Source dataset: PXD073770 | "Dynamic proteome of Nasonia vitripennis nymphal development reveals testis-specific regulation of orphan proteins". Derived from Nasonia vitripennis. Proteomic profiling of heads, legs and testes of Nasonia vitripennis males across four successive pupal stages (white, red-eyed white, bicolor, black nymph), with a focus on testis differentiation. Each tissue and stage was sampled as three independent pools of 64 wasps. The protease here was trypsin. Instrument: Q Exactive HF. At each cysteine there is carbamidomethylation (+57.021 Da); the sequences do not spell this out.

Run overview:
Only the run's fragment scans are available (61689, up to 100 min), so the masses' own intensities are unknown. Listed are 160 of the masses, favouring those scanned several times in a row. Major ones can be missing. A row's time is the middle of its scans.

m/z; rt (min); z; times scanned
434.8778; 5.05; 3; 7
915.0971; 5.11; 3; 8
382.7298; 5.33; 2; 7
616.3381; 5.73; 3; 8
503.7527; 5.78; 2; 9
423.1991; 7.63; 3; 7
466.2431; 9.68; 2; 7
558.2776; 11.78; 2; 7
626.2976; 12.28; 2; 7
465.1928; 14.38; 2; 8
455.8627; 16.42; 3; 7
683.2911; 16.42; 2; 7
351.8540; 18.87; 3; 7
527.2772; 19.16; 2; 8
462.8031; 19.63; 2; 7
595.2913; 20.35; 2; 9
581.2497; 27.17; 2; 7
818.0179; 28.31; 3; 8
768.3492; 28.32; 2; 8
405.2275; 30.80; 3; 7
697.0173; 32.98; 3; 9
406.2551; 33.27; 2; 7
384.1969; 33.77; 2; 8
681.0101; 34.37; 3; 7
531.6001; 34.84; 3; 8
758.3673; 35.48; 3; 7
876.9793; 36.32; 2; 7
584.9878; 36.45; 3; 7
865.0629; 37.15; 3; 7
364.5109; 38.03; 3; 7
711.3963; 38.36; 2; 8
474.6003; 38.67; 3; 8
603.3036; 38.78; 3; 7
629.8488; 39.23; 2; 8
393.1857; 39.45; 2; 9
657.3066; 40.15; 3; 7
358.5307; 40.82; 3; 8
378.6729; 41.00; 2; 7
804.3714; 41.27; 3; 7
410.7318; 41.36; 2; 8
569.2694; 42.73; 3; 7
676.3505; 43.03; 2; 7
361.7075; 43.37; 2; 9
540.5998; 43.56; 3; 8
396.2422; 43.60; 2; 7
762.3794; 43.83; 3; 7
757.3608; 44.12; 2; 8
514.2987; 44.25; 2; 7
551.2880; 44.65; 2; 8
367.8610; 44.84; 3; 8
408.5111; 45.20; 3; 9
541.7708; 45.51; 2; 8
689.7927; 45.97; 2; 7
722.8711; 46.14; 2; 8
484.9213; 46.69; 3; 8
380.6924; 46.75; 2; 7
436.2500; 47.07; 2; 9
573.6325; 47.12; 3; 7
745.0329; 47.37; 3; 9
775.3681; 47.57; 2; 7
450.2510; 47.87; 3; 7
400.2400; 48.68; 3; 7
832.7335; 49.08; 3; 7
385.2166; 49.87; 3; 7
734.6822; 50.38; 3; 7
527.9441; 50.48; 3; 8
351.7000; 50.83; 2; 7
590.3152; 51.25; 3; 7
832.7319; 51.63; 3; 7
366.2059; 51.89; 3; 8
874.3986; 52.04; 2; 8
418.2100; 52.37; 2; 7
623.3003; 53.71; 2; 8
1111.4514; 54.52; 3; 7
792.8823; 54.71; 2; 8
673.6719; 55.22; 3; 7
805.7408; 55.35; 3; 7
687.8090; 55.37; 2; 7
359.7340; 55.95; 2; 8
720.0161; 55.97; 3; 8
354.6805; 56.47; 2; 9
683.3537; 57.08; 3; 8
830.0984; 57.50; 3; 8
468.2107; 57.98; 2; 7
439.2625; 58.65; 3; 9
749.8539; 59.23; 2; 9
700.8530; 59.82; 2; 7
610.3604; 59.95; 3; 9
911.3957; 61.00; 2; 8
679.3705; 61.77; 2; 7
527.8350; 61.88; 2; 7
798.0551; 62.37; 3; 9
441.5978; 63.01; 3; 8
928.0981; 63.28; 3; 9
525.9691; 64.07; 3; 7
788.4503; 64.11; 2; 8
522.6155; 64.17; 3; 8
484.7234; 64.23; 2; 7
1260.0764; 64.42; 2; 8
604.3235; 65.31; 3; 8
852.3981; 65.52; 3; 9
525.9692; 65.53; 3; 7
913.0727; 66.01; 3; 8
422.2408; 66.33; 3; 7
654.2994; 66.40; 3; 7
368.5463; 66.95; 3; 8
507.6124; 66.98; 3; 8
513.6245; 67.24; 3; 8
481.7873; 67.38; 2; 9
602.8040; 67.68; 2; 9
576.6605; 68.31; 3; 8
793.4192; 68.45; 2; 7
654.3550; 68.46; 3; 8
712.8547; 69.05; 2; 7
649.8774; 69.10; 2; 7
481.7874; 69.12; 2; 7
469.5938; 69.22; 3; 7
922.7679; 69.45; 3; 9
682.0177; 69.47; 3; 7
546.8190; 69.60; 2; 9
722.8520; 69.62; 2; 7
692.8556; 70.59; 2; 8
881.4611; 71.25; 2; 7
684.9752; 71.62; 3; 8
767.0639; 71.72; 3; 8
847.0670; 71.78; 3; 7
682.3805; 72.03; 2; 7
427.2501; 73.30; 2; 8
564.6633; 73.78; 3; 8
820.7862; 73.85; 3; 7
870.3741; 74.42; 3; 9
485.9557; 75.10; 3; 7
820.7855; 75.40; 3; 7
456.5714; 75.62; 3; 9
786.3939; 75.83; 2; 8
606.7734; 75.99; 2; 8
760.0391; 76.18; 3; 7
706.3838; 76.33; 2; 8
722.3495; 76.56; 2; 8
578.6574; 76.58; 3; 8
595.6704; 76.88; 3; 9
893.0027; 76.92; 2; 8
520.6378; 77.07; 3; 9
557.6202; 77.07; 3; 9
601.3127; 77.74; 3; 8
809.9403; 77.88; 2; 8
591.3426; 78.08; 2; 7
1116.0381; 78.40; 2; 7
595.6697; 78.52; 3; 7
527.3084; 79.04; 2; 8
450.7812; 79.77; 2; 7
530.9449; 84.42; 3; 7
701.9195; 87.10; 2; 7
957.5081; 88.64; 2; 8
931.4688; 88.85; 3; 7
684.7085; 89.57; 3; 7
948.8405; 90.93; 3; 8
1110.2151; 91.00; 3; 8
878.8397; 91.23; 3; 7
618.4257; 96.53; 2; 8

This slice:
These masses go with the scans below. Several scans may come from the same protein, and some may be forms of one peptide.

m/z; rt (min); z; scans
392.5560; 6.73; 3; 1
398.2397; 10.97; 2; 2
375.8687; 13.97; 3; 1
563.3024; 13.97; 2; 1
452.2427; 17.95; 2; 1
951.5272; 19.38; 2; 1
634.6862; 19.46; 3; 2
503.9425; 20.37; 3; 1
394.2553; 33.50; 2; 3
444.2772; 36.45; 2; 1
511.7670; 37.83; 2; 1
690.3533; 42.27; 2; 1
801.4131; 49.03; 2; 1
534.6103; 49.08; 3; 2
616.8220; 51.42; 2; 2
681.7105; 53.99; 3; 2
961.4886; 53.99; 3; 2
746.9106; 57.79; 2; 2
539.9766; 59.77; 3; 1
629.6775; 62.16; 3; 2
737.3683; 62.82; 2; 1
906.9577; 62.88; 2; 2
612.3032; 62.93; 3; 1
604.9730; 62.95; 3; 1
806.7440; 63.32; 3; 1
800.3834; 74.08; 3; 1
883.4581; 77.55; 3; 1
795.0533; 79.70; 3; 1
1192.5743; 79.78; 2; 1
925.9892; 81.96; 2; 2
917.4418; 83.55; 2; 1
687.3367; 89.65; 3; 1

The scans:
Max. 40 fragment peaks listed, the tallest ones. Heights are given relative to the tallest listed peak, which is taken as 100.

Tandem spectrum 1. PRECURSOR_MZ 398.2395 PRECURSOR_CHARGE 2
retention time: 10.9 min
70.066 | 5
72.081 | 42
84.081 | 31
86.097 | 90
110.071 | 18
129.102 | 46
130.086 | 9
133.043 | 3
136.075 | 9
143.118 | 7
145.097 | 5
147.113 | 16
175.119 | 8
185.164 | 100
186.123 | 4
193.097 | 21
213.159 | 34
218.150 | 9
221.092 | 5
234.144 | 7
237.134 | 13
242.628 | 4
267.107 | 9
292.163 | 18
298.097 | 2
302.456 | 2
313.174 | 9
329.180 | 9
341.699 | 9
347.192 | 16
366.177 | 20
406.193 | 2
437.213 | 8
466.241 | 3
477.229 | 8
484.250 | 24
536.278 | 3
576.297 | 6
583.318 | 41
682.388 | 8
Assignments: {"147.11": "y1", "218.15": "y2", "347.19": "y3", "484.25": "y4", "242.63": "y4(2+)", "583.32": "y5", "292.16": "y5(2+)", "682.39": "y6", "341.70": "y6(2+)", "213.16": "b2", "129.10": "y1-H2O", "130.09": "y1-NH3", "329.18": "y3-H2O", "466.24": "y4-H2O", "185.16": "a2", "237.13": "internal-VH", "267.11": "internal-HE", "366.18": "internal-VHE", "437.21": "internal-VHEA", "72.08": "imm. V", "84.08": "imm. K-NH3", "86.10": "imm. L/I", "110.07": "imm. H"}
First choice: LVVHEAK [almost certain, 99%]

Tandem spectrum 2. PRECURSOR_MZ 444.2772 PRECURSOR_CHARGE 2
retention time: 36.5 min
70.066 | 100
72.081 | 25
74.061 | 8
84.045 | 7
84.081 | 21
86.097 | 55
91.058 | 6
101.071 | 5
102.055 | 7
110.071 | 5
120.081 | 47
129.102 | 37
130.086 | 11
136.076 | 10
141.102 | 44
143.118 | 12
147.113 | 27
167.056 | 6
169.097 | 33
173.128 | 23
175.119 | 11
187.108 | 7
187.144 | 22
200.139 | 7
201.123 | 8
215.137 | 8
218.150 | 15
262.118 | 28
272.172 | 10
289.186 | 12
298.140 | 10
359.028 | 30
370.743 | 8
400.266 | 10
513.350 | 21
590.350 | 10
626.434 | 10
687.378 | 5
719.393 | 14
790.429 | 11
Assignments: {"175.12": "y1", "272.17": "y2", "400.27": "y3", "513.35": "y4", "626.43": "y5", "370.74": "y6(2+)", "262.12": "b2", "70.07": "imm. P", "84.08": "imm. K-NH3", "86.10": "imm. L/I", "120.08": "imm. F"}
First choice: FNILKPR [almost certain, 99%]

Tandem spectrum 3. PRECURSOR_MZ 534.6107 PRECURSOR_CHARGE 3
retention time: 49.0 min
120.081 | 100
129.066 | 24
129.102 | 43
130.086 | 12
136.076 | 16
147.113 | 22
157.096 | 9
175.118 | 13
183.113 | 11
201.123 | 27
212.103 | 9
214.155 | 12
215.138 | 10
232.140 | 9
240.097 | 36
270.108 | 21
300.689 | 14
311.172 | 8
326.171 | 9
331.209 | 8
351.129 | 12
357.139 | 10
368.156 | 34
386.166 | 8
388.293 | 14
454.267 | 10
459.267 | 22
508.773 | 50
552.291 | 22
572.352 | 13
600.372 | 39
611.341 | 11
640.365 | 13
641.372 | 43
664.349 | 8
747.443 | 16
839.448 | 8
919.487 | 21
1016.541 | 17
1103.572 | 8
Assignments: {"147.11": "y1", "388.29": "y3", "600.37": "y5", "300.69": "y5(2+)", "747.44": "y6", "919.49": "y8", "1016.54": "y9", "508.77": "y9(2+)", "1103.57": "y10", "552.29": "y10(2+)", "386.17": "b3", "129.10": "y1-H2O", "130.09": "y1-NH3", "664.35": "y12-NH3(2+)", "240.10": "b2-H2O", "368.16": "b3-H2O", "183.11": "internal-IS-H2O", "201.12": "internal-IS", "270.11": "internal-PGD", "326.17": "internal-PDL", "357.14": "internal-SPGD", "454.27": "internal-PDLK", "120.08": "imm. F"}
First choice: EQQISPGDFPDLKK [almost certain, 99%]

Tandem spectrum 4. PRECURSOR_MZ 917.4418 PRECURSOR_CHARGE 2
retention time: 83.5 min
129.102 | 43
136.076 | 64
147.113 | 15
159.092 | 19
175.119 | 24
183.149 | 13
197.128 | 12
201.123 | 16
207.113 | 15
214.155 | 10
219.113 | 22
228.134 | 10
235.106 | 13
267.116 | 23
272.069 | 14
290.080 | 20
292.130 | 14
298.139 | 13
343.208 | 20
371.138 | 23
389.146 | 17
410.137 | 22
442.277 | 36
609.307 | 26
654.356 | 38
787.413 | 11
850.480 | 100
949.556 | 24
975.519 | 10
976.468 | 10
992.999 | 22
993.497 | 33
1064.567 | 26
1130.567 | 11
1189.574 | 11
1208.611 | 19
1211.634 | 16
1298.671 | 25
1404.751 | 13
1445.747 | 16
Assignments: {"175.12": "y1", "343.21": "y3", "442.28": "y4", "654.36": "y6", "850.48": "y8", "949.56": "y9", "1064.57": "y10", "1211.63": "y11", "1298.67": "y12", "1445.75": "y13", "290.08": "b2", "389.15": "b3", "272.07": "b2-H2O", "371.14": "b3-H2O", "197.13": "internal-VP", "207.11": "internal-FS-CO", "235.11": "internal-FS"}
First choice: ECVFSFDVPVPDVPAR [almost certain, 99%]

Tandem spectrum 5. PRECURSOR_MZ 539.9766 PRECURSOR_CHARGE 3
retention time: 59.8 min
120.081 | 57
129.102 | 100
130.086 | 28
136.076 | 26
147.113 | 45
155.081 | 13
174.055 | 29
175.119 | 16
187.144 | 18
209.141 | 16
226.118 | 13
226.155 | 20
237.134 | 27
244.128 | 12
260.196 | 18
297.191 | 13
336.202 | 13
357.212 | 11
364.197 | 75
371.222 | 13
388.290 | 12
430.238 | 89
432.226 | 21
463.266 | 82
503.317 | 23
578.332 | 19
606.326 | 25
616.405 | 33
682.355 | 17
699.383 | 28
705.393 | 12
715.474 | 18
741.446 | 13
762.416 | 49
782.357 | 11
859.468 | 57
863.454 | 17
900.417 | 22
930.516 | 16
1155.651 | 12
Assignments: {"147.11": "y1", "260.20": "y2", "606.33": "y5", "705.39": "y6", "762.42": "y7", "859.47": "y8", "430.24": "y8(2+)", "1155.65": "y11", "578.33": "y11(2+)", "364.20": "b3", "463.27": "b4", "129.10": "y1-H2O", "130.09": "y1-NH3", "741.45": "b7-H2O", "371.22": "b7-H2O(2+)", "336.20": "a3", "155.08": "internal-PG", "209.14": "internal-HV-CO", "226.12": "internal-APG", "226.16": "internal-PK", "237.13": "internal-HV", "244.13": "internal-GVS", "297.19": "internal-PKA"}
First choice: (+42.01)-ALHVPKAPGVSQMLK [almost certain, 99%]

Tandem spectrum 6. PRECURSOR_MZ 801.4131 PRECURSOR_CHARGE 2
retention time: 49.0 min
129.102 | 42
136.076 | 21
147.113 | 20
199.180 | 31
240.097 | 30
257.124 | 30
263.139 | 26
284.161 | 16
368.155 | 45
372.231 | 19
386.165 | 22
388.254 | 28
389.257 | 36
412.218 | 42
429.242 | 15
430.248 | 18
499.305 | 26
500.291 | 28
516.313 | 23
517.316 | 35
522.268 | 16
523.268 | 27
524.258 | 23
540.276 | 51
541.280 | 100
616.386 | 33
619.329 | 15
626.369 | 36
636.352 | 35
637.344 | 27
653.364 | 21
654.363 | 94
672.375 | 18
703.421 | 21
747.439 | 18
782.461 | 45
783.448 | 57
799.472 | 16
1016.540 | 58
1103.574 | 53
Same neutral mass as scan 3, at another charge and at about the same time. Recurring here: scan 3's b3, y1, y6, y9 and y10.
Assignments: {"147.11": "y1", "747.44": "y6", "1016.54": "y9", "1103.57": "y10", "386.17": "b3", "129.10": "y1-H2O", "240.10": "b2-H2O", "368.16": "b3-H2O"}
First choice: EQQISPGDFPDLKK [highly likely, 90%]

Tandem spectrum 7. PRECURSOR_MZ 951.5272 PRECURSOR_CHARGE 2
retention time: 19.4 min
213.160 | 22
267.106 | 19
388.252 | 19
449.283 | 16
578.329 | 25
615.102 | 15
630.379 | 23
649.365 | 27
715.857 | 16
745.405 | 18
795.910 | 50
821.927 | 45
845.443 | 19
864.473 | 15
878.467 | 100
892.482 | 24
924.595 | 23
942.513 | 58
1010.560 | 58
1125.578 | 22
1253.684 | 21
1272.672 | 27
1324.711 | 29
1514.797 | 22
Against scan 1, the neutral mass is about 1106.58 Da heavier. Recurring here: scan 1's b2. Shifted by that mass, divided by the ion's charge: that scan's y1 to 1253.68 (y10 here), y2 to 1324.71 (y11 here), y4(2+) to 795.91 (y13(2+) here), y5(2+) to 845.44 (y14(2+) here).
Assignments: {"388.25": "y3", "630.38": "y5", "745.41": "y6", "1010.56": "y8", "1125.58": "y9", "1253.68": "y10", "1324.71": "y11", "795.91": "y13(2+)", "845.44": "y14(2+)", "213.16": "b2", "449.28": "b4", "578.33": "b5", "649.37": "b6", "892.48": "b8", "1272.67": "b11", "1514.80": "b13", "821.93": "b14(2+)", "878.47": "b15(2+)", "942.51": "precursor-H2O(2+)", "267.11": "internal-HE"}
First choice: LVVHEAKDHKDIEQIK [almost certain, 99%]

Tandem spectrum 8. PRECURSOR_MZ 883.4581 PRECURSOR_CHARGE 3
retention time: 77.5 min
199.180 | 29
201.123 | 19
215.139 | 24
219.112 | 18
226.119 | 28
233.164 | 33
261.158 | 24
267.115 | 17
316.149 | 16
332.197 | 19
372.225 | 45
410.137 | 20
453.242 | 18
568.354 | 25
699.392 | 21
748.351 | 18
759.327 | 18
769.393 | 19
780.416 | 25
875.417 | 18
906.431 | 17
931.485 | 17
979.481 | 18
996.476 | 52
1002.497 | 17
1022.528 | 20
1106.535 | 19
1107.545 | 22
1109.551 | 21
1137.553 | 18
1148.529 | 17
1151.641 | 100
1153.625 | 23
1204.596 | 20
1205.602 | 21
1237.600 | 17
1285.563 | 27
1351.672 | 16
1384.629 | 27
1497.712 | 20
Assignments: {"372.23": "y3", "699.39": "y6", "1151.64": "y11", "1109.55": "y20(2+)", "261.16": "b2", "332.20": "b3", "1285.56": "b11", "1384.63": "b12", "1497.71": "b13", "233.16": "a2", "453.24": "internal-PGNAL"}
First choice: FIAVM(+15.99)YDDKEGVIPGNALIVDPQK [highly likely, 90%]

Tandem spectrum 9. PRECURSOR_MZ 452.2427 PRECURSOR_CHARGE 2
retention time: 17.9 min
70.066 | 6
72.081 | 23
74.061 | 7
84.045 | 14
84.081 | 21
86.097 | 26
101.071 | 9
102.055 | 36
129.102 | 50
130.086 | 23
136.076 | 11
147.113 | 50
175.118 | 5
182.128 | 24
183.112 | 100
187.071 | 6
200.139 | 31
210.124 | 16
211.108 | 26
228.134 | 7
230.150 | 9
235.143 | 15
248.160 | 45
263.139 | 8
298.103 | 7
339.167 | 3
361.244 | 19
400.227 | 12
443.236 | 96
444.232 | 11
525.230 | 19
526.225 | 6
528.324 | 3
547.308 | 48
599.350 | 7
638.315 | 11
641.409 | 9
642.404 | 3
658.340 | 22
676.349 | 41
Assignments: {"147.11": "y1", "248.16": "y2", "361.24": "y3", "547.31": "y5", "676.35": "y6", "228.13": "b2", "129.10": "y1-H2O", "130.09": "y1-NH3", "230.15": "y2-H2O", "658.34": "y6-H2O", "210.12": "b2-H2O", "211.11": "b2-NH3", "339.17": "b3-H2O", "525.23": "b5-H2O", "638.32": "b6-H2O", "101.07": "a1", "200.14": "a2", "443.24": "precursor-H2O(2+)", "187.07": "internal-EG", "72.08": "imm. V", "74.06": "imm. T", "84.05": "imm. E-H2O", "84.08": "imm. K-NH3", "86.10": "imm. L/I", "102.06": "imm. E"}
First choice: QVEGELTK [almost certain, 99%]

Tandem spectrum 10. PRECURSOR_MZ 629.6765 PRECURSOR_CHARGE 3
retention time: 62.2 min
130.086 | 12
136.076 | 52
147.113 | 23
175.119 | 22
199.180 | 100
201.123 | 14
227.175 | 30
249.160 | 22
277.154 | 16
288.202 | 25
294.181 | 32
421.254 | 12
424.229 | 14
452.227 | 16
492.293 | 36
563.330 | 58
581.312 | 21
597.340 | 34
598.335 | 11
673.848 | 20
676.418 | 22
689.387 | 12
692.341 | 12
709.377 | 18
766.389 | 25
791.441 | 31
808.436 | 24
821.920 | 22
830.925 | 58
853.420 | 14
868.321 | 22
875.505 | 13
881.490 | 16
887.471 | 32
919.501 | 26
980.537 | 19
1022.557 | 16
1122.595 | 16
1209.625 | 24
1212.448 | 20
Assignments: {"147.11": "y1", "294.18": "y2", "581.31": "y5", "808.44": "y7", "1122.60": "y10", "1209.63": "y11", "673.85": "y12(2+)", "830.93": "y16(2+)", "887.47": "y17(2+)", "227.18": "b2", "130.09": "y1-NH3", "277.15": "y2-NH3", "692.34": "y6-NH3", "821.92": "y16-H2O(2+)", "199.18": "a2"}
First choice: ILGSGLHSSQVVQGMVFK [almost certain, 99%]
Probable second peptide in the scan: SDRCEGYTGADLAAFVR [z=3] - y1 175.12, y3 421.25, y4 492.29, y5 563.33, y7 791.44, b7 868.32, y9 919.50

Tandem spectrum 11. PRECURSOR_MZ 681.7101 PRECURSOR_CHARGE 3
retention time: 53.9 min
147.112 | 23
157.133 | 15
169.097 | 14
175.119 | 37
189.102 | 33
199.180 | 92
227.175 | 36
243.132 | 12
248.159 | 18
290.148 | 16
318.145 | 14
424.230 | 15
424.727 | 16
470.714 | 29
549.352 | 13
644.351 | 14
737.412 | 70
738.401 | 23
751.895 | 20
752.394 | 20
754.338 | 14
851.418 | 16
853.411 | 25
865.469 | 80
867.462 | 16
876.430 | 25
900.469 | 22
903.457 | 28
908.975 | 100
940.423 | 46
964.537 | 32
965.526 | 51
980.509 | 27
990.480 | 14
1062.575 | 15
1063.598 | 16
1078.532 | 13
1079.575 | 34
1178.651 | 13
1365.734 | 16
Against scan 10, the neutral mass is about 156.10 Da heavier. Shared peaks include that scan's b2. Shifted by that mass, divided by the ion's charge: that scan's y5 to 737.41 (y6 here), y7 to 964.54 (y8 here), y11 to 1365.73 (y12 here), y12(2+) to 751.90 (y13(2+) here), y16(2+) to 908.98 (y17(2+) here).
Assignments: {"175.12": "y1", "549.35": "y4", "737.41": "y6", "865.47": "y7", "964.54": "y8", "1063.60": "y9", "1365.73": "y12", "751.90": "y13(2+)", "908.98": "y17(2+)", "965.53": "y18(2+)", "227.18": "b2", "980.51": "b10", "1079.58": "b11", "1178.65": "b12", "424.73": "y7-NH3(2+)", "900.47": "y17-NH3(2+)", "199.18": "a2", "752.39": "y13(2+)+i"}
First choice: ILGSGLHSSQVVQGMVFKR [almost certain, 99%]

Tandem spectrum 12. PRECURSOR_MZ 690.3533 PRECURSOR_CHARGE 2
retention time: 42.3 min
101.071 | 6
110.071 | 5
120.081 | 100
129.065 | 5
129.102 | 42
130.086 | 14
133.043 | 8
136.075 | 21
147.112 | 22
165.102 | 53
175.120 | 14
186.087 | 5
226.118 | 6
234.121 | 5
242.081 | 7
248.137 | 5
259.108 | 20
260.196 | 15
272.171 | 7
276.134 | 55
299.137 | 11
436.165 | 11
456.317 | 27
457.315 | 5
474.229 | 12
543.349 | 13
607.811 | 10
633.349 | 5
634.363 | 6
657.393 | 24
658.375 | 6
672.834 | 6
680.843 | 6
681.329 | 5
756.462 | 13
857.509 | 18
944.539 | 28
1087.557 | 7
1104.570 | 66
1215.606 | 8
Assignments: {"147.11": "y1", "260.20": "y2", "456.32": "y4", "543.35": "y5", "657.39": "y6", "756.46": "y7", "857.51": "y8", "944.54": "y9", "1104.57": "y10", "276.13": "b2", "436.17": "b3", "129.10": "y1-H2O", "130.09": "y1-NH3", "607.81": "y11-H2O(2+)", "259.11": "b2-NH3", "248.14": "a2", "101.07": "imm. Q", "120.08": "imm. F", "133.04": "imm. C(cam)"}
First choice: FQCSTVNSPVLK [almost certain, 99%]

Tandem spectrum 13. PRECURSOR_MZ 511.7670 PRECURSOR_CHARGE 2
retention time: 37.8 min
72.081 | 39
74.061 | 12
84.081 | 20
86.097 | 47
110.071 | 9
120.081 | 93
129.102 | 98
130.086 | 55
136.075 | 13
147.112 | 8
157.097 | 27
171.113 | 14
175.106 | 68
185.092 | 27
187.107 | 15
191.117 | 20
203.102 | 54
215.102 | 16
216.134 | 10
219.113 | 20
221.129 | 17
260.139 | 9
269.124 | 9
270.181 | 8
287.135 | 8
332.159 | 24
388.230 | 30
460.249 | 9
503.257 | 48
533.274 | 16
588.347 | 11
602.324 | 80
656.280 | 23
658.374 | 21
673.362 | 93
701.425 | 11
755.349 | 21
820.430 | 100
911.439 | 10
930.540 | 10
Assignments: {"388.23": "y3", "503.26": "y4", "602.32": "y5", "673.36": "y6", "820.43": "y7", "203.10": "b2", "185.09": "b2-H2O", "332.16": "b3-H2O", "74.06": "a1", "175.11": "a2", "187.11": "internal-VD-CO", "191.12": "internal-FA-CO", "215.10": "internal-VD", "219.11": "internal-FA", "72.08": "imm. V", "120.08": "imm. F"}
First choice: TTFAVDNVR [almost certain, 99%]
Probable second peptide in the scan: IGVVTCYGR [z=2] - b2 171.11, b3 270.18, y5 656.28, y6 755.35, y8 911.44

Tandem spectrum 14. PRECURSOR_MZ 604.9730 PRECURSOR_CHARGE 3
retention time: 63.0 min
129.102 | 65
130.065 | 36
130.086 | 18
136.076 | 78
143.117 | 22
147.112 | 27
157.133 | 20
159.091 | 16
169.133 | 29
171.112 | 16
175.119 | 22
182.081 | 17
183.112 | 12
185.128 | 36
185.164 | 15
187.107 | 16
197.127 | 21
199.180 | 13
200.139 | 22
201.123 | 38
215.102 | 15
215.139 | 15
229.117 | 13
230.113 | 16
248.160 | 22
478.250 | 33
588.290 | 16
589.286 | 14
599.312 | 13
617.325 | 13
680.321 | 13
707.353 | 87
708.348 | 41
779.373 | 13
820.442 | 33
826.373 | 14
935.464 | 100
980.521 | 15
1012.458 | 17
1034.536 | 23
Assignments: {"147.11": "y1", "248.16": "y2", "478.25": "y4", "707.35": "y6", "820.44": "y7", "935.46": "y8", "1034.54": "y9", "185.13": "b2", "779.37": "b7", "129.10": "y1-H2O", "130.09": "y1-NH3", "589.29": "y5-NH3", "157.13": "a2", "143.12": "internal-AV-CO", "171.11": "internal-AV", "187.11": "internal-VD-CO", "197.13": "internal-IT-H2O", "201.12": "internal-DI-CO", "215.10": "internal-VD", "215.14": "internal-IT", "229.12": "internal-DI", "230.11": "internal-TQ", "136.08": "imm. Y"}
First choice: IAVYTCAVDITQTETK [almost certain, 99%]

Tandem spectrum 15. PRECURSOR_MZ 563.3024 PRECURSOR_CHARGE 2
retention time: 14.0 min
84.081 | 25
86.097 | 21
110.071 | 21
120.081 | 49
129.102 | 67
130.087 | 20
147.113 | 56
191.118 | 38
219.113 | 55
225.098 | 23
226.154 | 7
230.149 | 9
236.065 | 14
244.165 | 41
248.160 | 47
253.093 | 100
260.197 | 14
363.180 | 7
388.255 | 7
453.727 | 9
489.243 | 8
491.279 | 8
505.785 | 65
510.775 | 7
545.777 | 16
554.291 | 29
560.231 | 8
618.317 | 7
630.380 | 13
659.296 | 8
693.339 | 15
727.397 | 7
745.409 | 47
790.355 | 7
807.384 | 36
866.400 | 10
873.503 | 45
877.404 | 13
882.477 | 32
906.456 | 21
Against scan 7, this peptide measures about 776.45 Da lighter. Shared peaks include scan 7's y3, y5 and y6.
Assignments: {"147.11": "y1", "260.20": "y2", "388.26": "y3", "630.38": "y5", "745.41": "y6", "873.50": "y7", "505.79": "y8(2+)", "253.09": "b2", "866.40": "b7", "129.10": "y1-H2O", "130.09": "y1-NH3", "727.40": "y6-H2O", "363.18": "b3-H2O", "225.10": "a2", "554.29": "precursor-H2O(2+)", "84.08": "imm. K-NH3", "86.10": "imm. L/I", "110.07": "imm. H"}
First choice: DHKDIEQIK [highly likely, 90%]
Probable second peptide in the scan: FAVNSDKDTK [z=2] - b2 219.11, y2 248.16, y4 491.28, y6 693.34, y7 807.38, b8 877.40, y8 906.46

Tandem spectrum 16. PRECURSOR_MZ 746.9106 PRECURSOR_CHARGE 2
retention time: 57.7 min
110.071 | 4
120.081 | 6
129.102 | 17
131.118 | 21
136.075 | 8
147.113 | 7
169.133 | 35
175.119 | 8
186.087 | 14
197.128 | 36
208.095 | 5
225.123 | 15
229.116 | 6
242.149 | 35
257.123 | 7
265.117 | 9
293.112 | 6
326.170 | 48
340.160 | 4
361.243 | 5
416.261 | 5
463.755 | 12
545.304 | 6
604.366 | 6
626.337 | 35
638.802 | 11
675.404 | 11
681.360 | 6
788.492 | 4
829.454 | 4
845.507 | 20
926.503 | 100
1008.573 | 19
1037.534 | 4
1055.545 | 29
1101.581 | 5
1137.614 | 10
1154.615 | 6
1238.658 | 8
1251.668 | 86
Assignments: {"175.12": "y1", "416.26": "y3", "545.30": "y4", "829.45": "y7", "926.50": "y8", "463.76": "y8(2+)", "1055.55": "y9", "1154.62": "y10", "1251.67": "y11", "626.34": "y11(2+)", "242.15": "b2", "1037.53": "y9-H2O", "681.36": "y12-H2O(2+)", "225.12": "b2-NH3", "169.13": "internal-PV-CO", "197.13": "internal-PV", "229.12": "internal-VE", "326.17": "internal-PVE"}
First choice: IQPVEPGNLEQLR [almost certain, 99%]
Probable second peptide in the scan: ANATEYGLASGVLTK [z=2] - y1 147.11, b2 186.09, b3 257.12, y3 361.24, y6 604.37, y7 675.40, y8 788.49, y9 845.51, y10 1008.57, y11 1137.61, y12 1238.66

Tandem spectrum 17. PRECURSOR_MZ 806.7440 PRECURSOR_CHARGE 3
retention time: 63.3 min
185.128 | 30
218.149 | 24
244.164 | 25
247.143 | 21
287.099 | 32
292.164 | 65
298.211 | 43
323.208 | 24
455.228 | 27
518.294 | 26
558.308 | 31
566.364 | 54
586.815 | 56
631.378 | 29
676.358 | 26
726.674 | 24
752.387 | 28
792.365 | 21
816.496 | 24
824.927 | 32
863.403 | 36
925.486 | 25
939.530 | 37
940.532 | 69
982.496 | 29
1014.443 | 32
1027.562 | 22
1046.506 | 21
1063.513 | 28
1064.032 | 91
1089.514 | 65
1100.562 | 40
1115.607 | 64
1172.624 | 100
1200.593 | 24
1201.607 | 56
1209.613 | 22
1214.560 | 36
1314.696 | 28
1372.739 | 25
Assignments: {"218.15": "y2", "518.29": "y6", "631.38": "y7", "816.50": "y9", "1115.61": "y12", "558.31": "y12(2+)", "1172.62": "y13", "586.82": "y13(2+)", "1372.74": "y15", "824.93": "y17(2+)", "982.50": "y20(2+)", "1064.03": "y21(2+)", "752.39": "y22(3+)", "292.16": "b2", "455.23": "b3", "1209.61": "precursor(2+)"}
First choice: YKYDSLFESLGPSDGKITGAAAK [highly likely, 90%]

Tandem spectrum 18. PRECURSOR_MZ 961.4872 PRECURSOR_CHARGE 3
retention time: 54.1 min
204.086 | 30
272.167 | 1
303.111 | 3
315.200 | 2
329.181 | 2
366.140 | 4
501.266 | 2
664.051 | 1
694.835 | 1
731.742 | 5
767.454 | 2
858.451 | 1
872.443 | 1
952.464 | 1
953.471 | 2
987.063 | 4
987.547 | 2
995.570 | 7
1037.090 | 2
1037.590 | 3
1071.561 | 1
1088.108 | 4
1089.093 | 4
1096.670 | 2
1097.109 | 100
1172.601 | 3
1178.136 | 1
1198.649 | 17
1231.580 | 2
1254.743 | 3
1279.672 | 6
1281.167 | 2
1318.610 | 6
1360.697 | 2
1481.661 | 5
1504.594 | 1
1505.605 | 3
Assignments: none made
First choice: unassigned

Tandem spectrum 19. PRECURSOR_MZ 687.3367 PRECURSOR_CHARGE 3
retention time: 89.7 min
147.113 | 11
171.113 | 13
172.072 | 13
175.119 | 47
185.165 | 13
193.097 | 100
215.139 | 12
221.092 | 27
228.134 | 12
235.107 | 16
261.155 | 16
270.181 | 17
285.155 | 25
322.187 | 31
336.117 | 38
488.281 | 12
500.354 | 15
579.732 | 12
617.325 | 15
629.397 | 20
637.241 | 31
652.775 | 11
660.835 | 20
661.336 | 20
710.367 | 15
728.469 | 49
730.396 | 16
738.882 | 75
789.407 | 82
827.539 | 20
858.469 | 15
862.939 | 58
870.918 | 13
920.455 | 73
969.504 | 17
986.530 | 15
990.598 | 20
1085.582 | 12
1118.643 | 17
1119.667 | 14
Assignments: {"175.12": "y1", "660.84": "y10(2+)", "710.37": "y11(2+)", "738.88": "y12(2+)", "789.41": "y13(2+)", "862.94": "y14(2+)", "920.46": "y15(2+)", "221.09": "b2", "336.12": "b3", "193.10": "a2", "270.18": "internal-GVL", "661.34": "y10(2+)+i"}
First choice: GYDFTGVLEWFAERVDR [highly likely, 90%]
Probable second peptide in the scan: NGLTFLDLTVQQLENLNK [z=3] - y1 147.11, b2 172.07, y2 261.16, b3 285.16, y4 488.28, y5 617.33, y7 858.47, y8 986.53

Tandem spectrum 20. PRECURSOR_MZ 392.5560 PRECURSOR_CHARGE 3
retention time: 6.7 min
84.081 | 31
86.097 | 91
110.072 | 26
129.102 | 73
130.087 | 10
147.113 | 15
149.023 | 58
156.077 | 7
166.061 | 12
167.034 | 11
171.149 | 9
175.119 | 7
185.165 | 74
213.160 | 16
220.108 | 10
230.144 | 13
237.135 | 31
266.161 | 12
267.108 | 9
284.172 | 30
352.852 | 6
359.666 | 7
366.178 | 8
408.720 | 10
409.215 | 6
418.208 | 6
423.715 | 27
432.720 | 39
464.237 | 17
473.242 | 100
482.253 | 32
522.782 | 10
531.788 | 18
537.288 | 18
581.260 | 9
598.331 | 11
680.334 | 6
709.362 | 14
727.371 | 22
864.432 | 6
Relative to scan 1, the neutral mass is about 380.18 Da heavier. Recurring here: scan 1's b2 and y1. Moved by the same mass, divided by the ion's charge: scan 1's y2 to 598.33 (y5 here), y3 to 727.37 (y6 here), y4 to 864.43 (y7 here), y4(2+) to 432.72 (y7(2+) here), y5(2+) to 482.25 (y8(2+) here).
Assignments: {"147.11": "y1", "284.17": "y2", "598.33": "y5", "727.37": "y6", "864.43": "y7", "432.72": "y7(2+)", "482.25": "y8(2+)", "531.79": "y9(2+)", "213.16": "b2", "129.10": "y1-H2O", "130.09": "y1-NH3", "266.16": "y2-H2O", "709.36": "y6-H2O", "423.72": "y7-H2O(2+)", "522.78": "y9-H2O(2+)", "185.17": "a2", "237.14": "internal-VH", "267.11": "internal-HE", "366.18": "internal-VHE", "84.08": "imm. K-NH3", "86.10": "imm. L/I", "110.07": "imm. H"}
First choice: LVVHEAKDHK [almost certain, 99%]

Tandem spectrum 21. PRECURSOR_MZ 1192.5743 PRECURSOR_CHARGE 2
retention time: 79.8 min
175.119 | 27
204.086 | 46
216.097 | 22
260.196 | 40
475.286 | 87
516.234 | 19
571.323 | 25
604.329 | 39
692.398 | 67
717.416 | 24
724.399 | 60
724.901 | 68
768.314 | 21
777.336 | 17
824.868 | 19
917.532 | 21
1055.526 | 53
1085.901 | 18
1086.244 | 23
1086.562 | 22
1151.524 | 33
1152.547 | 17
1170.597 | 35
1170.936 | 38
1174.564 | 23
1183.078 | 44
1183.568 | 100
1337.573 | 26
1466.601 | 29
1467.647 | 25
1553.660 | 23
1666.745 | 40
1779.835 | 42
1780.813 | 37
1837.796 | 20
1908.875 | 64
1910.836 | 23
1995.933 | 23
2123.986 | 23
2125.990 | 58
Assignments: {"260.20": "y2", "475.29": "y4", "604.33": "y5", "717.42": "y6", "917.53": "y8", "1055.53": "y18(2+)", "516.23": "b5", "1151.52": "b10", "1337.57": "b12", "1466.60": "b13", "1553.66": "b14", "777.34": "b14(2+)", "1666.75": "b15", "1779.84": "b16", "1908.88": "b17", "1995.93": "b18", "2123.99": "b19", "768.31": "b14-H2O(2+)", "824.87": "b15-H2O(2+)", "1183.08": "precursor-H2O(2+)", "1183.57": "precursor-NH3(2+)", "216.10": "internal-SQ"}
First choice: SADELMNFSRGEESLLESQIK picked at isotope +1 [almost certain, 99%]

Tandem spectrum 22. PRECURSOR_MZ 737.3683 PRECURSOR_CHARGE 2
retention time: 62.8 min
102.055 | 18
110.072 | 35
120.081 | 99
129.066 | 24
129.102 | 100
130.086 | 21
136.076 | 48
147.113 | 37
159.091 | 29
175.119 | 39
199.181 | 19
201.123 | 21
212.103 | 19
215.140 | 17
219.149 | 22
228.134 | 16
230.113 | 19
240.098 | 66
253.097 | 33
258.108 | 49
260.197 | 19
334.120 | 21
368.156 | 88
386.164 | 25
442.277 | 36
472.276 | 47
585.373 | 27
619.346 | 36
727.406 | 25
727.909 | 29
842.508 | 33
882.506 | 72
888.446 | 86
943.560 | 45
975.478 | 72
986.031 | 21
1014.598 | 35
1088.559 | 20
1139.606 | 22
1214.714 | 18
Compared with scan 3, this peptide measures about 128.09 Da lighter. The peaks in common include scan 3's b3 and y1. Moved by the same mass: scan 3's y5 to 472.28 (y4 here), y6 to 619.35 (y5 here), y9 to 888.45 (y8 here), y10 to 975.48 (y9 here).
Assignments: {"147.11": "y1", "260.20": "y2", "472.28": "y4", "619.35": "y5", "888.45": "y8", "975.48": "y9", "1088.56": "y10", "258.11": "b2", "386.16": "b3", "129.10": "y1-H2O", "130.09": "y1-NH3", "240.10": "b2-H2O", "368.16": "b3-H2O", "102.06": "a1", "230.11": "a2", "201.12": "internal-IS", "120.08": "imm. F"}
First choice: EQQISPGDFPDLK [almost certain, 99%]

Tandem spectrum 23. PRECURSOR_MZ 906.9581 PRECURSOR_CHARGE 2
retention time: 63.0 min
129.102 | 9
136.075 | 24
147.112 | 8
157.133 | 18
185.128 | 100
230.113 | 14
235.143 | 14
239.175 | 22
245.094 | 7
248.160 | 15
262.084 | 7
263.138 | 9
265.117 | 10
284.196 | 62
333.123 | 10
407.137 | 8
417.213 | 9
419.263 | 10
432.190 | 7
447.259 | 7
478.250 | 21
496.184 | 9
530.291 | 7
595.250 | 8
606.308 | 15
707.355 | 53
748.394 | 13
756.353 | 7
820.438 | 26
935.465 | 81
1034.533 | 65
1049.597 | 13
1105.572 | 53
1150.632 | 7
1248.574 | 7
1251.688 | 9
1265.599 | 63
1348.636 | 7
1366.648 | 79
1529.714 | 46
Same neutral mass as scan 14, at another charge and at about the same time. Recurring here: that scan's b2, y1, y2, y4, y6, y7, y8 and y9.
Assignments: {"147.11": "y1", "248.16": "y2", "478.25": "y4", "606.31": "y5", "707.36": "y6", "820.44": "y7", "935.47": "y8", "1034.53": "y9", "1105.57": "y10", "1265.60": "y11", "1366.65": "y12", "1529.71": "y13", "185.13": "b2", "284.20": "b3", "447.26": "b4", "129.10": "y1-H2O", "1248.57": "y11-NH3", "1348.64": "y12-H2O", "756.35": "y13-H2O(2+)", "530.29": "b5-H2O", "157.13": "a2", "419.26": "a4", "230.11": "internal-TQ", "235.14": "internal-VY-CO", "262.08": "internal-TC", "263.14": "internal-VY", "265.12": "internal-YT", "333.12": "internal-TCA", "432.19": "internal-TCAV", "496.18": "internal-YTCA", "136.08": "imm. Y"}
First choice: IAVYTCAVDITQTETK [almost certain, 99%]

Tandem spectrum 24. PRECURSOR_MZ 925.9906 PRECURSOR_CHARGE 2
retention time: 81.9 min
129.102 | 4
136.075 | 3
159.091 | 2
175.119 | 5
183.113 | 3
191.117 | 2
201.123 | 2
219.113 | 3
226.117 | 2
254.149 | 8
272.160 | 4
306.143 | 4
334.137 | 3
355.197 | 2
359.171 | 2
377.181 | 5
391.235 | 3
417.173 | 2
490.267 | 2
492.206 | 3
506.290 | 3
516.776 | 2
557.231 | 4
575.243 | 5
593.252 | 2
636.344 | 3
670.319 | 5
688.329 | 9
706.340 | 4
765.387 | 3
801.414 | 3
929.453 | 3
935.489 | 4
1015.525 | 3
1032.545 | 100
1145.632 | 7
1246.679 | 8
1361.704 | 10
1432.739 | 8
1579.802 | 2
Assignments: {"175.12": "y1", "636.34": "y5", "765.39": "y6", "935.49": "y8", "1032.55": "y9", "516.78": "y9(2+)", "1145.63": "y10", "1246.68": "y11", "1361.70": "y12", "1432.74": "y13", "1579.80": "y14", "201.12": "b2", "272.16": "b3", "490.27": "b5", "706.34": "b7", "1015.53": "y9-NH3", "183.11": "b2-H2O", "254.15": "b3-H2O", "688.33": "b7-H2O", "801.41": "b8-H2O", "191.12": "internal-AF-CO", "219.11": "internal-AF", "306.14": "internal-SAF", "334.14": "internal-FAD", "377.18": "internal-SAFA", "492.21": "internal-EQYA", "136.08": "imm. Y"}
First choice: ISAFADTIPGLEQYAVR [almost certain, 99%]

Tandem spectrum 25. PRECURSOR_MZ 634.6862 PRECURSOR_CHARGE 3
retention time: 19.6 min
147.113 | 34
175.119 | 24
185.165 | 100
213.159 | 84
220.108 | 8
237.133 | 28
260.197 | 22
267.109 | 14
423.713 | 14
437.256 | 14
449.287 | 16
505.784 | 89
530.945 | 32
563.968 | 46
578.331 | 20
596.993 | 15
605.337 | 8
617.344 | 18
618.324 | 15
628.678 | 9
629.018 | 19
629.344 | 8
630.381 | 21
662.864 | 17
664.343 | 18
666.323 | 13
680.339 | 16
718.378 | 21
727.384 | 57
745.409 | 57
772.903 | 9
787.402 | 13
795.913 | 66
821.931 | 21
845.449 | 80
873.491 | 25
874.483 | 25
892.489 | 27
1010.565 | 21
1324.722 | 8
Same neutral mass as scan 7, at another charge and at about the same time. Shared peaks include scan 7's b8, b14(2+), y5, y6, y8, y11, y13(2+) and y14(2+).
Assignments: {"147.11": "y1", "260.20": "y2", "630.38": "y5", "745.41": "y6", "437.26": "y7(2+)", "1010.57": "y8", "505.78": "y8(2+)", "1324.72": "y11", "662.86": "y11(2+)", "727.38": "y12(2+)", "795.91": "y13(2+)", "530.95": "y13(3+)", "845.45": "y14(2+)", "563.97": "y14(3+)", "596.99": "y15(3+)", "213.16": "b2", "449.29": "b4", "578.33": "b5", "892.49": "b8", "821.93": "b14(2+)", "718.38": "y12-H2O(2+)", "787.40": "y13-NH3(2+)", "874.48": "b8-H2O", "185.17": "a2", "628.68": "precursor-H2O(3+)", "237.13": "internal-VH", "267.11": "internal-HE", "629.02": "precursor-H2O(3+)+i"}
First choice: LVVHEAKDHKDIEQIK [almost certain, 99%]

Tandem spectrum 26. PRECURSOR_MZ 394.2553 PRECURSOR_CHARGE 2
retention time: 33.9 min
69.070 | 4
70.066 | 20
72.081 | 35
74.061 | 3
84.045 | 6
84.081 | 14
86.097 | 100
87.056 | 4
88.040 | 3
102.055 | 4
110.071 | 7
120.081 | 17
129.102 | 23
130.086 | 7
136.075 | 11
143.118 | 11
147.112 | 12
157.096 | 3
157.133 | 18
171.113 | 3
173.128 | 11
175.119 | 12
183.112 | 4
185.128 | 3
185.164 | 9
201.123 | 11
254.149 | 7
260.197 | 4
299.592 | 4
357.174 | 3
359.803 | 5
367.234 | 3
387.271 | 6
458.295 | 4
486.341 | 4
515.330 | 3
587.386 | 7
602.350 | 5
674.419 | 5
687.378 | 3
Assignments: {"175.12": "y1", "387.27": "y3", "486.34": "y4", "587.39": "y5", "674.42": "y6", "201.12": "b2", "183.11": "b2-H2O", "173.13": "a2", "72.08": "imm. V", "74.06": "imm. T", "86.10": "imm. L/I"}
First choice: ISTVIVR [almost certain, 99%]

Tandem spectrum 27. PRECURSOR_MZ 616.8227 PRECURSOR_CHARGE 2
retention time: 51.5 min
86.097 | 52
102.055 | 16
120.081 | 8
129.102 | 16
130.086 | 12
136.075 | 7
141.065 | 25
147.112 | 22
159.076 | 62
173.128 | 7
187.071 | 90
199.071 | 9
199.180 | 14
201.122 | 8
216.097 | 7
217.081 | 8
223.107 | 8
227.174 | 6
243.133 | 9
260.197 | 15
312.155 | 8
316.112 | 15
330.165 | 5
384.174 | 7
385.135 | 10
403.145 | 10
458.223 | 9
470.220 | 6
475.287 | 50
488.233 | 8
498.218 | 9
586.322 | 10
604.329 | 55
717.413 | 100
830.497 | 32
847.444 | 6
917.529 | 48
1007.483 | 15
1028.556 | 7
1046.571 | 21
Assignments: {"147.11": "y1", "260.20": "y2", "475.29": "y4", "604.33": "y5", "717.41": "y6", "830.50": "y7", "917.53": "y8", "1046.57": "y9", "187.07": "b2", "316.11": "b3", "403.15": "b4", "129.10": "y1-H2O", "130.09": "y1-NH3", "586.32": "y5-H2O", "1028.56": "y9-H2O", "385.14": "b4-H2O", "498.22": "b5-H2O", "159.08": "a2", "173.13": "internal-SL-CO", "199.07": "internal-ES-H2O", "199.18": "internal-LL-CO", "201.12": "internal-SL", "216.10": "internal-SQ", "217.08": "internal-ES", "227.17": "internal-LL", "243.13": "internal-LE", "312.16": "internal-ESL-H2O", "330.17": "internal-ESL", "458.22": "internal-LESQ", "86.10": "imm. L/I", "102.06": "imm. E"}
First choice: GEESLLESQIK [almost certain, 99%]

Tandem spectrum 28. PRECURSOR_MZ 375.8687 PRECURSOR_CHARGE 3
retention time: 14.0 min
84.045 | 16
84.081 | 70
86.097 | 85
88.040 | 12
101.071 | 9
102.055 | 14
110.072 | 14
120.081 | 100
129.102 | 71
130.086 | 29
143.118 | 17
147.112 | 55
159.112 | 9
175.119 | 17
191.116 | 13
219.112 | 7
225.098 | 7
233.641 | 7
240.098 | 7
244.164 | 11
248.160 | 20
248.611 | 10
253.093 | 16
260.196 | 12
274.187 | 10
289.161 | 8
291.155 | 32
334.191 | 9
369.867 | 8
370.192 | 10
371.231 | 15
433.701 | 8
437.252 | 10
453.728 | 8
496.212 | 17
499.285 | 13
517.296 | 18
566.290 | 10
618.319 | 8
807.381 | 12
Same neutral mass as scan 15, at another charge and at about the same time. Recurring here: that scan's b2, y1 and y2.
Assignments: {"147.11": "y1", "260.20": "y2", "517.30": "y4", "437.25": "y7(2+)", "253.09": "b2", "496.21": "b4", "248.61": "b4(2+)", "433.70": "b7(2+)", "129.10": "y1-H2O", "130.09": "y1-NH3", "371.23": "y3-NH3", "499.29": "y4-H2O", "240.10": "b4-NH3(2+)", "88.04": "a1", "225.10": "a2", "369.87": "precursor-H2O(3+)", "370.19": "precursor-NH3(3+)", "84.05": "imm. E-H2O", "84.08": "imm. K-NH3", "86.10": "imm. L/I", "101.07": "imm. Q", "102.06": "imm. E", "110.07": "imm. H"}
First choice: DHKDIEQIK [almost certain, 99%]

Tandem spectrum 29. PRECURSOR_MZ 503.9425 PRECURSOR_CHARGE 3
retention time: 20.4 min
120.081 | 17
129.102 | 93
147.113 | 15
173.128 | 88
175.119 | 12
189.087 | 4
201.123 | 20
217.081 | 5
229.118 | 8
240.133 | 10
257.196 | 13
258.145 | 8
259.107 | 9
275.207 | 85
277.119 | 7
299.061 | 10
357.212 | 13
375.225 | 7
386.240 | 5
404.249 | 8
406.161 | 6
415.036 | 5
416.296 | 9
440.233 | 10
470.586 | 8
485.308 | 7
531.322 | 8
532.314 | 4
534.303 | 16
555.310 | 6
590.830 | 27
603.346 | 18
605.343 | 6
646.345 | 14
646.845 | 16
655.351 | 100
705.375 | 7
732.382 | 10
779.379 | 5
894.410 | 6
Assignments: {"175.12": "y1", "416.30": "y3", "531.32": "y4", "646.35": "y5", "555.31": "y9(2+)", "590.83": "y10(2+)", "655.35": "y11(2+)", "201.12": "b2", "646.85": "y11-NH3(2+)", "173.13": "a2", "357.21": "internal-DKI"}
First choice: SIEALRGHDDKIR [almost certain, 99%]

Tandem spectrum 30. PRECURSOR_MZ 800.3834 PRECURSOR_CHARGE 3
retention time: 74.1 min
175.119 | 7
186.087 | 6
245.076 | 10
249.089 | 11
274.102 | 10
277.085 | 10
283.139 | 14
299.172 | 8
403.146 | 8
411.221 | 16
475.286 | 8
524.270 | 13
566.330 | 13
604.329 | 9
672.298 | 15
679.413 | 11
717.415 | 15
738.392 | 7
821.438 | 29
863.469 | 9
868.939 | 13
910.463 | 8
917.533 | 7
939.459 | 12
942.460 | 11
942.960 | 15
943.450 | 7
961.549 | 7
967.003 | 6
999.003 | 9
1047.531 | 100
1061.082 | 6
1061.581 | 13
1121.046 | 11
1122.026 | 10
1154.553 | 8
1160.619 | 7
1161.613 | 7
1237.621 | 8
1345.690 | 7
Compared with scan 27, this peptide measures about 1166.50 Da heavier. The peaks in common include scan 27's y4, y5, y6 and y8.
Assignments: {"475.29": "y4", "604.33": "y5", "717.42": "y6", "917.53": "y8", "738.39": "y13(2+)", "868.94": "y15(2+)", "942.46": "y16(2+)", "999.00": "y17(2+)", "1121.05": "y19(2+)", "274.10": "b3", "403.15": "b4", "910.46": "y16-CH4SO(2+)", "967.00": "y17-CH4SO(2+)", "942.96": "y16(2+)+i"}
First choice: SADELM(+15.99)NFSRGEESLLESQIK [almost certain, 99%]
Probable second peptide in the scan: M(+15.99)EPGQLPGLLGQIPEPNANHLR [z=3] - y1 175.12, b2 277.09, b6 672.30, y7 821.44, b9 939.46, y9 1047.53, y10 1160.62, b12 1237.62, y12 1345.69

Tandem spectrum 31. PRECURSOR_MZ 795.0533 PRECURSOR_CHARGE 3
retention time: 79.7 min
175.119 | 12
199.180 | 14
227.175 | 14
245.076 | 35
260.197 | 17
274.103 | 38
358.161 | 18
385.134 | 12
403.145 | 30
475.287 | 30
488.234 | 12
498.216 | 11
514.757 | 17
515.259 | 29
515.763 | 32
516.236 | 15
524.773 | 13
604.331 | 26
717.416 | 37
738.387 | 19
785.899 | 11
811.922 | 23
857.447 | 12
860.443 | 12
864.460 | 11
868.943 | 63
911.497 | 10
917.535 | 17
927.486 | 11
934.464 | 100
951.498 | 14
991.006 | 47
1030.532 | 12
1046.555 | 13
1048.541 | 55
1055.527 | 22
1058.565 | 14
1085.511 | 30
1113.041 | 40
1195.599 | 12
Against scan 30, this peptide measures about 15.99 Da lighter. Shared peaks include scan 30's b3, b4, y4, y5, y6, y8, y13(2+) and y15(2+). Moved by the same mass, divided by the ion's charge: that scan's y16(2+) to 934.46, y17(2+) to 991.01, y19(2+) to 1113.04.
Assignments: {"260.20": "y2", "475.29": "y4", "604.33": "y5", "717.42": "y6", "917.54": "y8", "738.39": "y13(2+)", "811.92": "y14(2+)", "868.94": "y15(2+)", "934.46": "y16(2+)", "991.01": "y17(2+)", "1055.53": "y18(2+)", "1113.04": "y19(2+)", "274.10": "b3", "403.15": "b4", "385.13": "b4-H2O", "498.22": "b5-H2O", "199.18": "internal-LL-CO", "227.18": "internal-LL", "245.08": "internal-DE", "358.16": "internal-DEL"}
First choice: SADELMNFSRGEESLLESQIK [almost certain, 99%]

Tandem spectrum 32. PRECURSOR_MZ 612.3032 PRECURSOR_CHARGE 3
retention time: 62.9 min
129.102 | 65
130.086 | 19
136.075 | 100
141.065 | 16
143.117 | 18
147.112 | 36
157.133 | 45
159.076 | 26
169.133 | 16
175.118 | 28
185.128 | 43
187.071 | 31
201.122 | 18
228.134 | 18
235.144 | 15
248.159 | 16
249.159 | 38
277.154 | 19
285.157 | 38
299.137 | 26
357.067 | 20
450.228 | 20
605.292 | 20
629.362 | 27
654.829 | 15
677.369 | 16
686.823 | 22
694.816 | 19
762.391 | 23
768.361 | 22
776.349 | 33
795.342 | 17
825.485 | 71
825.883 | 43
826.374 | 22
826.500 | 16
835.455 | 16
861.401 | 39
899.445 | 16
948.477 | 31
Assignments: {"147.11": "y1", "248.16": "y2", "694.82": "y12(2+)", "776.35": "y13(2+)", "825.88": "y14(2+)", "861.40": "y15(2+)", "185.13": "b2", "129.10": "y1-H2O", "130.09": "y1-NH3", "157.13": "a2", "136.08": "imm. Y"}
First choice: IAVYTCAVDITQTETK plus a sodium ion in place of a proton (+21.982 Da), site not determined [about even, 40%]

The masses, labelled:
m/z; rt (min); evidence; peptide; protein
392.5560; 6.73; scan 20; LVVHEAKDHK; T-complex protein 1 subunit theta (A0A7M7J578)
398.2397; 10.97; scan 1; LVVHEAK; T-complex protein 1 subunit theta (A0A7M7J578)
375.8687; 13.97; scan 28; DHKDIEQIK; T-complex protein 1 subunit theta (A0A7M7J578)
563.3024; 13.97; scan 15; DHKDIEQIK; T-complex protein 1 subunit theta (A0A7M7J578)
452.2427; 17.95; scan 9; QVEGELTK; T-complex protein 1 subunit theta (A0A7M7J578)
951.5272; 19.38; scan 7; LVVHEAKDHKDIEQIK; T-complex protein 1 subunit theta (A0A7M7J578)
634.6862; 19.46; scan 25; LVVHEAKDHKDIEQIK; T-complex protein 1 subunit theta (A0A7M7J578)
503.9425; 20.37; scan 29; SIEALRGHDDKIR; Achaete scute target 1 (A0A7M7QZ20)
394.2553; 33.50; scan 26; ISTVIVR; T-complex protein 1 subunit theta (A0A7M7J578)
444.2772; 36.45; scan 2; FNILKPR; Achaete scute target 1 (A0A7M7QZ20)
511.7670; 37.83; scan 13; TTFAVDNVR; T-complex protein 1 subunit theta (A0A7M7J578)
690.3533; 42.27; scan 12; FQCSTVNSPVLK; Achaete scute target 1 (A0A7M7QZ20)
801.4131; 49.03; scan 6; EQQISPGDFPDLKK; Achaete scute target 1 (A0A7M7QZ20)
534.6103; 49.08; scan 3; EQQISPGDFPDLKK; Achaete scute target 1 (A0A7M7QZ20)
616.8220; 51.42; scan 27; GEESLLESQIK; T-complex protein 1 subunit theta (A0A7M7J578)
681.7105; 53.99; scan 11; ILGSGLHSSQVVQGMVFKR; T-complex protein 1 subunit theta (A0A7M7J578)
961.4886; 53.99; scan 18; unlabelled; -
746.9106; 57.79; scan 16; IQPVEPGNLEQLR; Enoyl reductase (ER) domain-containing protein (A0A7M7IPG8)
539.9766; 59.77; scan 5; (+42.01)-ALHVPKAPGVSQMLK; T-complex protein 1 subunit theta (A0A7M7J578)
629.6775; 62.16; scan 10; ILGSGLHSSQVVQGMVFK; T-complex protein 1 subunit theta (A0A7M7J578)
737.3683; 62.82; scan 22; EQQISPGDFPDLK; Achaete scute target 1 (A0A7M7QZ20)
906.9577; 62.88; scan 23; IAVYTCAVDITQTETK; T-complex protein 1 subunit theta (A0A7M7J578)
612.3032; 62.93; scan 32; IAVYTCAVDITQTETK with a sodium ion in place of a proton (+21.982 Da) (unlocalised) (only a guess); T-complex protein 1 subunit theta (A0A7M7J578), if the peptide is right
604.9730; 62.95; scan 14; IAVYTCAVDITQTETK; T-complex protein 1 subunit theta (A0A7M7J578)
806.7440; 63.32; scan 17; YKYDSLFESLGPSDGKITGAAAK; Achaete scute target 1 (A0A7M7QZ20)
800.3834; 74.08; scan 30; SADELM(+15.99)NFSRGEESLLESQIK; T-complex protein 1 subunit theta (A0A7M7J578)
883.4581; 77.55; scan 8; FIAVM(+15.99)YDDKEGVIPGNALIVDPQK; Achaete scute target 1 (A0A7M7QZ20)
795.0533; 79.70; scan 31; SADELMNFSRGEESLLESQIK; T-complex protein 1 subunit theta (A0A7M7J578)
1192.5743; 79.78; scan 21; SADELMNFSRGEESLLESQIK picked at isotope +1; T-complex protein 1 subunit theta (A0A7M7J578)
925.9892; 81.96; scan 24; ISAFADTIPGLEQYAVR; T-complex protein 1 subunit theta (A0A7M7J578)
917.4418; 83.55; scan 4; ECVFSFDVPVPDVPAR; Enoyl reductase (ER) domain-containing protein (A0A7M7IPG8)
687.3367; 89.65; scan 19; GYDFTGVLEWFAERVDR; Achaete scute target 1 (A0A7M7QZ20)

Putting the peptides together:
- Scans 1, 5, 7, 9, 10, 11, 13, 14, 15, 20, 21, 23, 24, 25, 26, 27, 28, 30 and 31: 14 peptides of T-complex protein 1 subunit theta (100116313, A0A7M7J578). These scans cover residues 2-16, 146-161, 200-208, 212-238, 244-259, 266-286, 377-383 and 428-444 of its 552 residues. Scan 32 may belong here too.
- Scans 2, 3, 6, 8, 12, 17, 19, 22 and 29: 8 peptides of Achaete scute target 1 (A0A7M7QZ20). These scans cover residues 95-118, 134-145, 166-182, 201-213, 343-356, 369-375 and 447-469 of its 538 residues.
- Scans 4 and 16: 2 peptides of Enoyl reductase (ER) domain-containing protein (A0A7M7IPG8). These scans cover residues 57-72 and 361-373 of its 421 residues.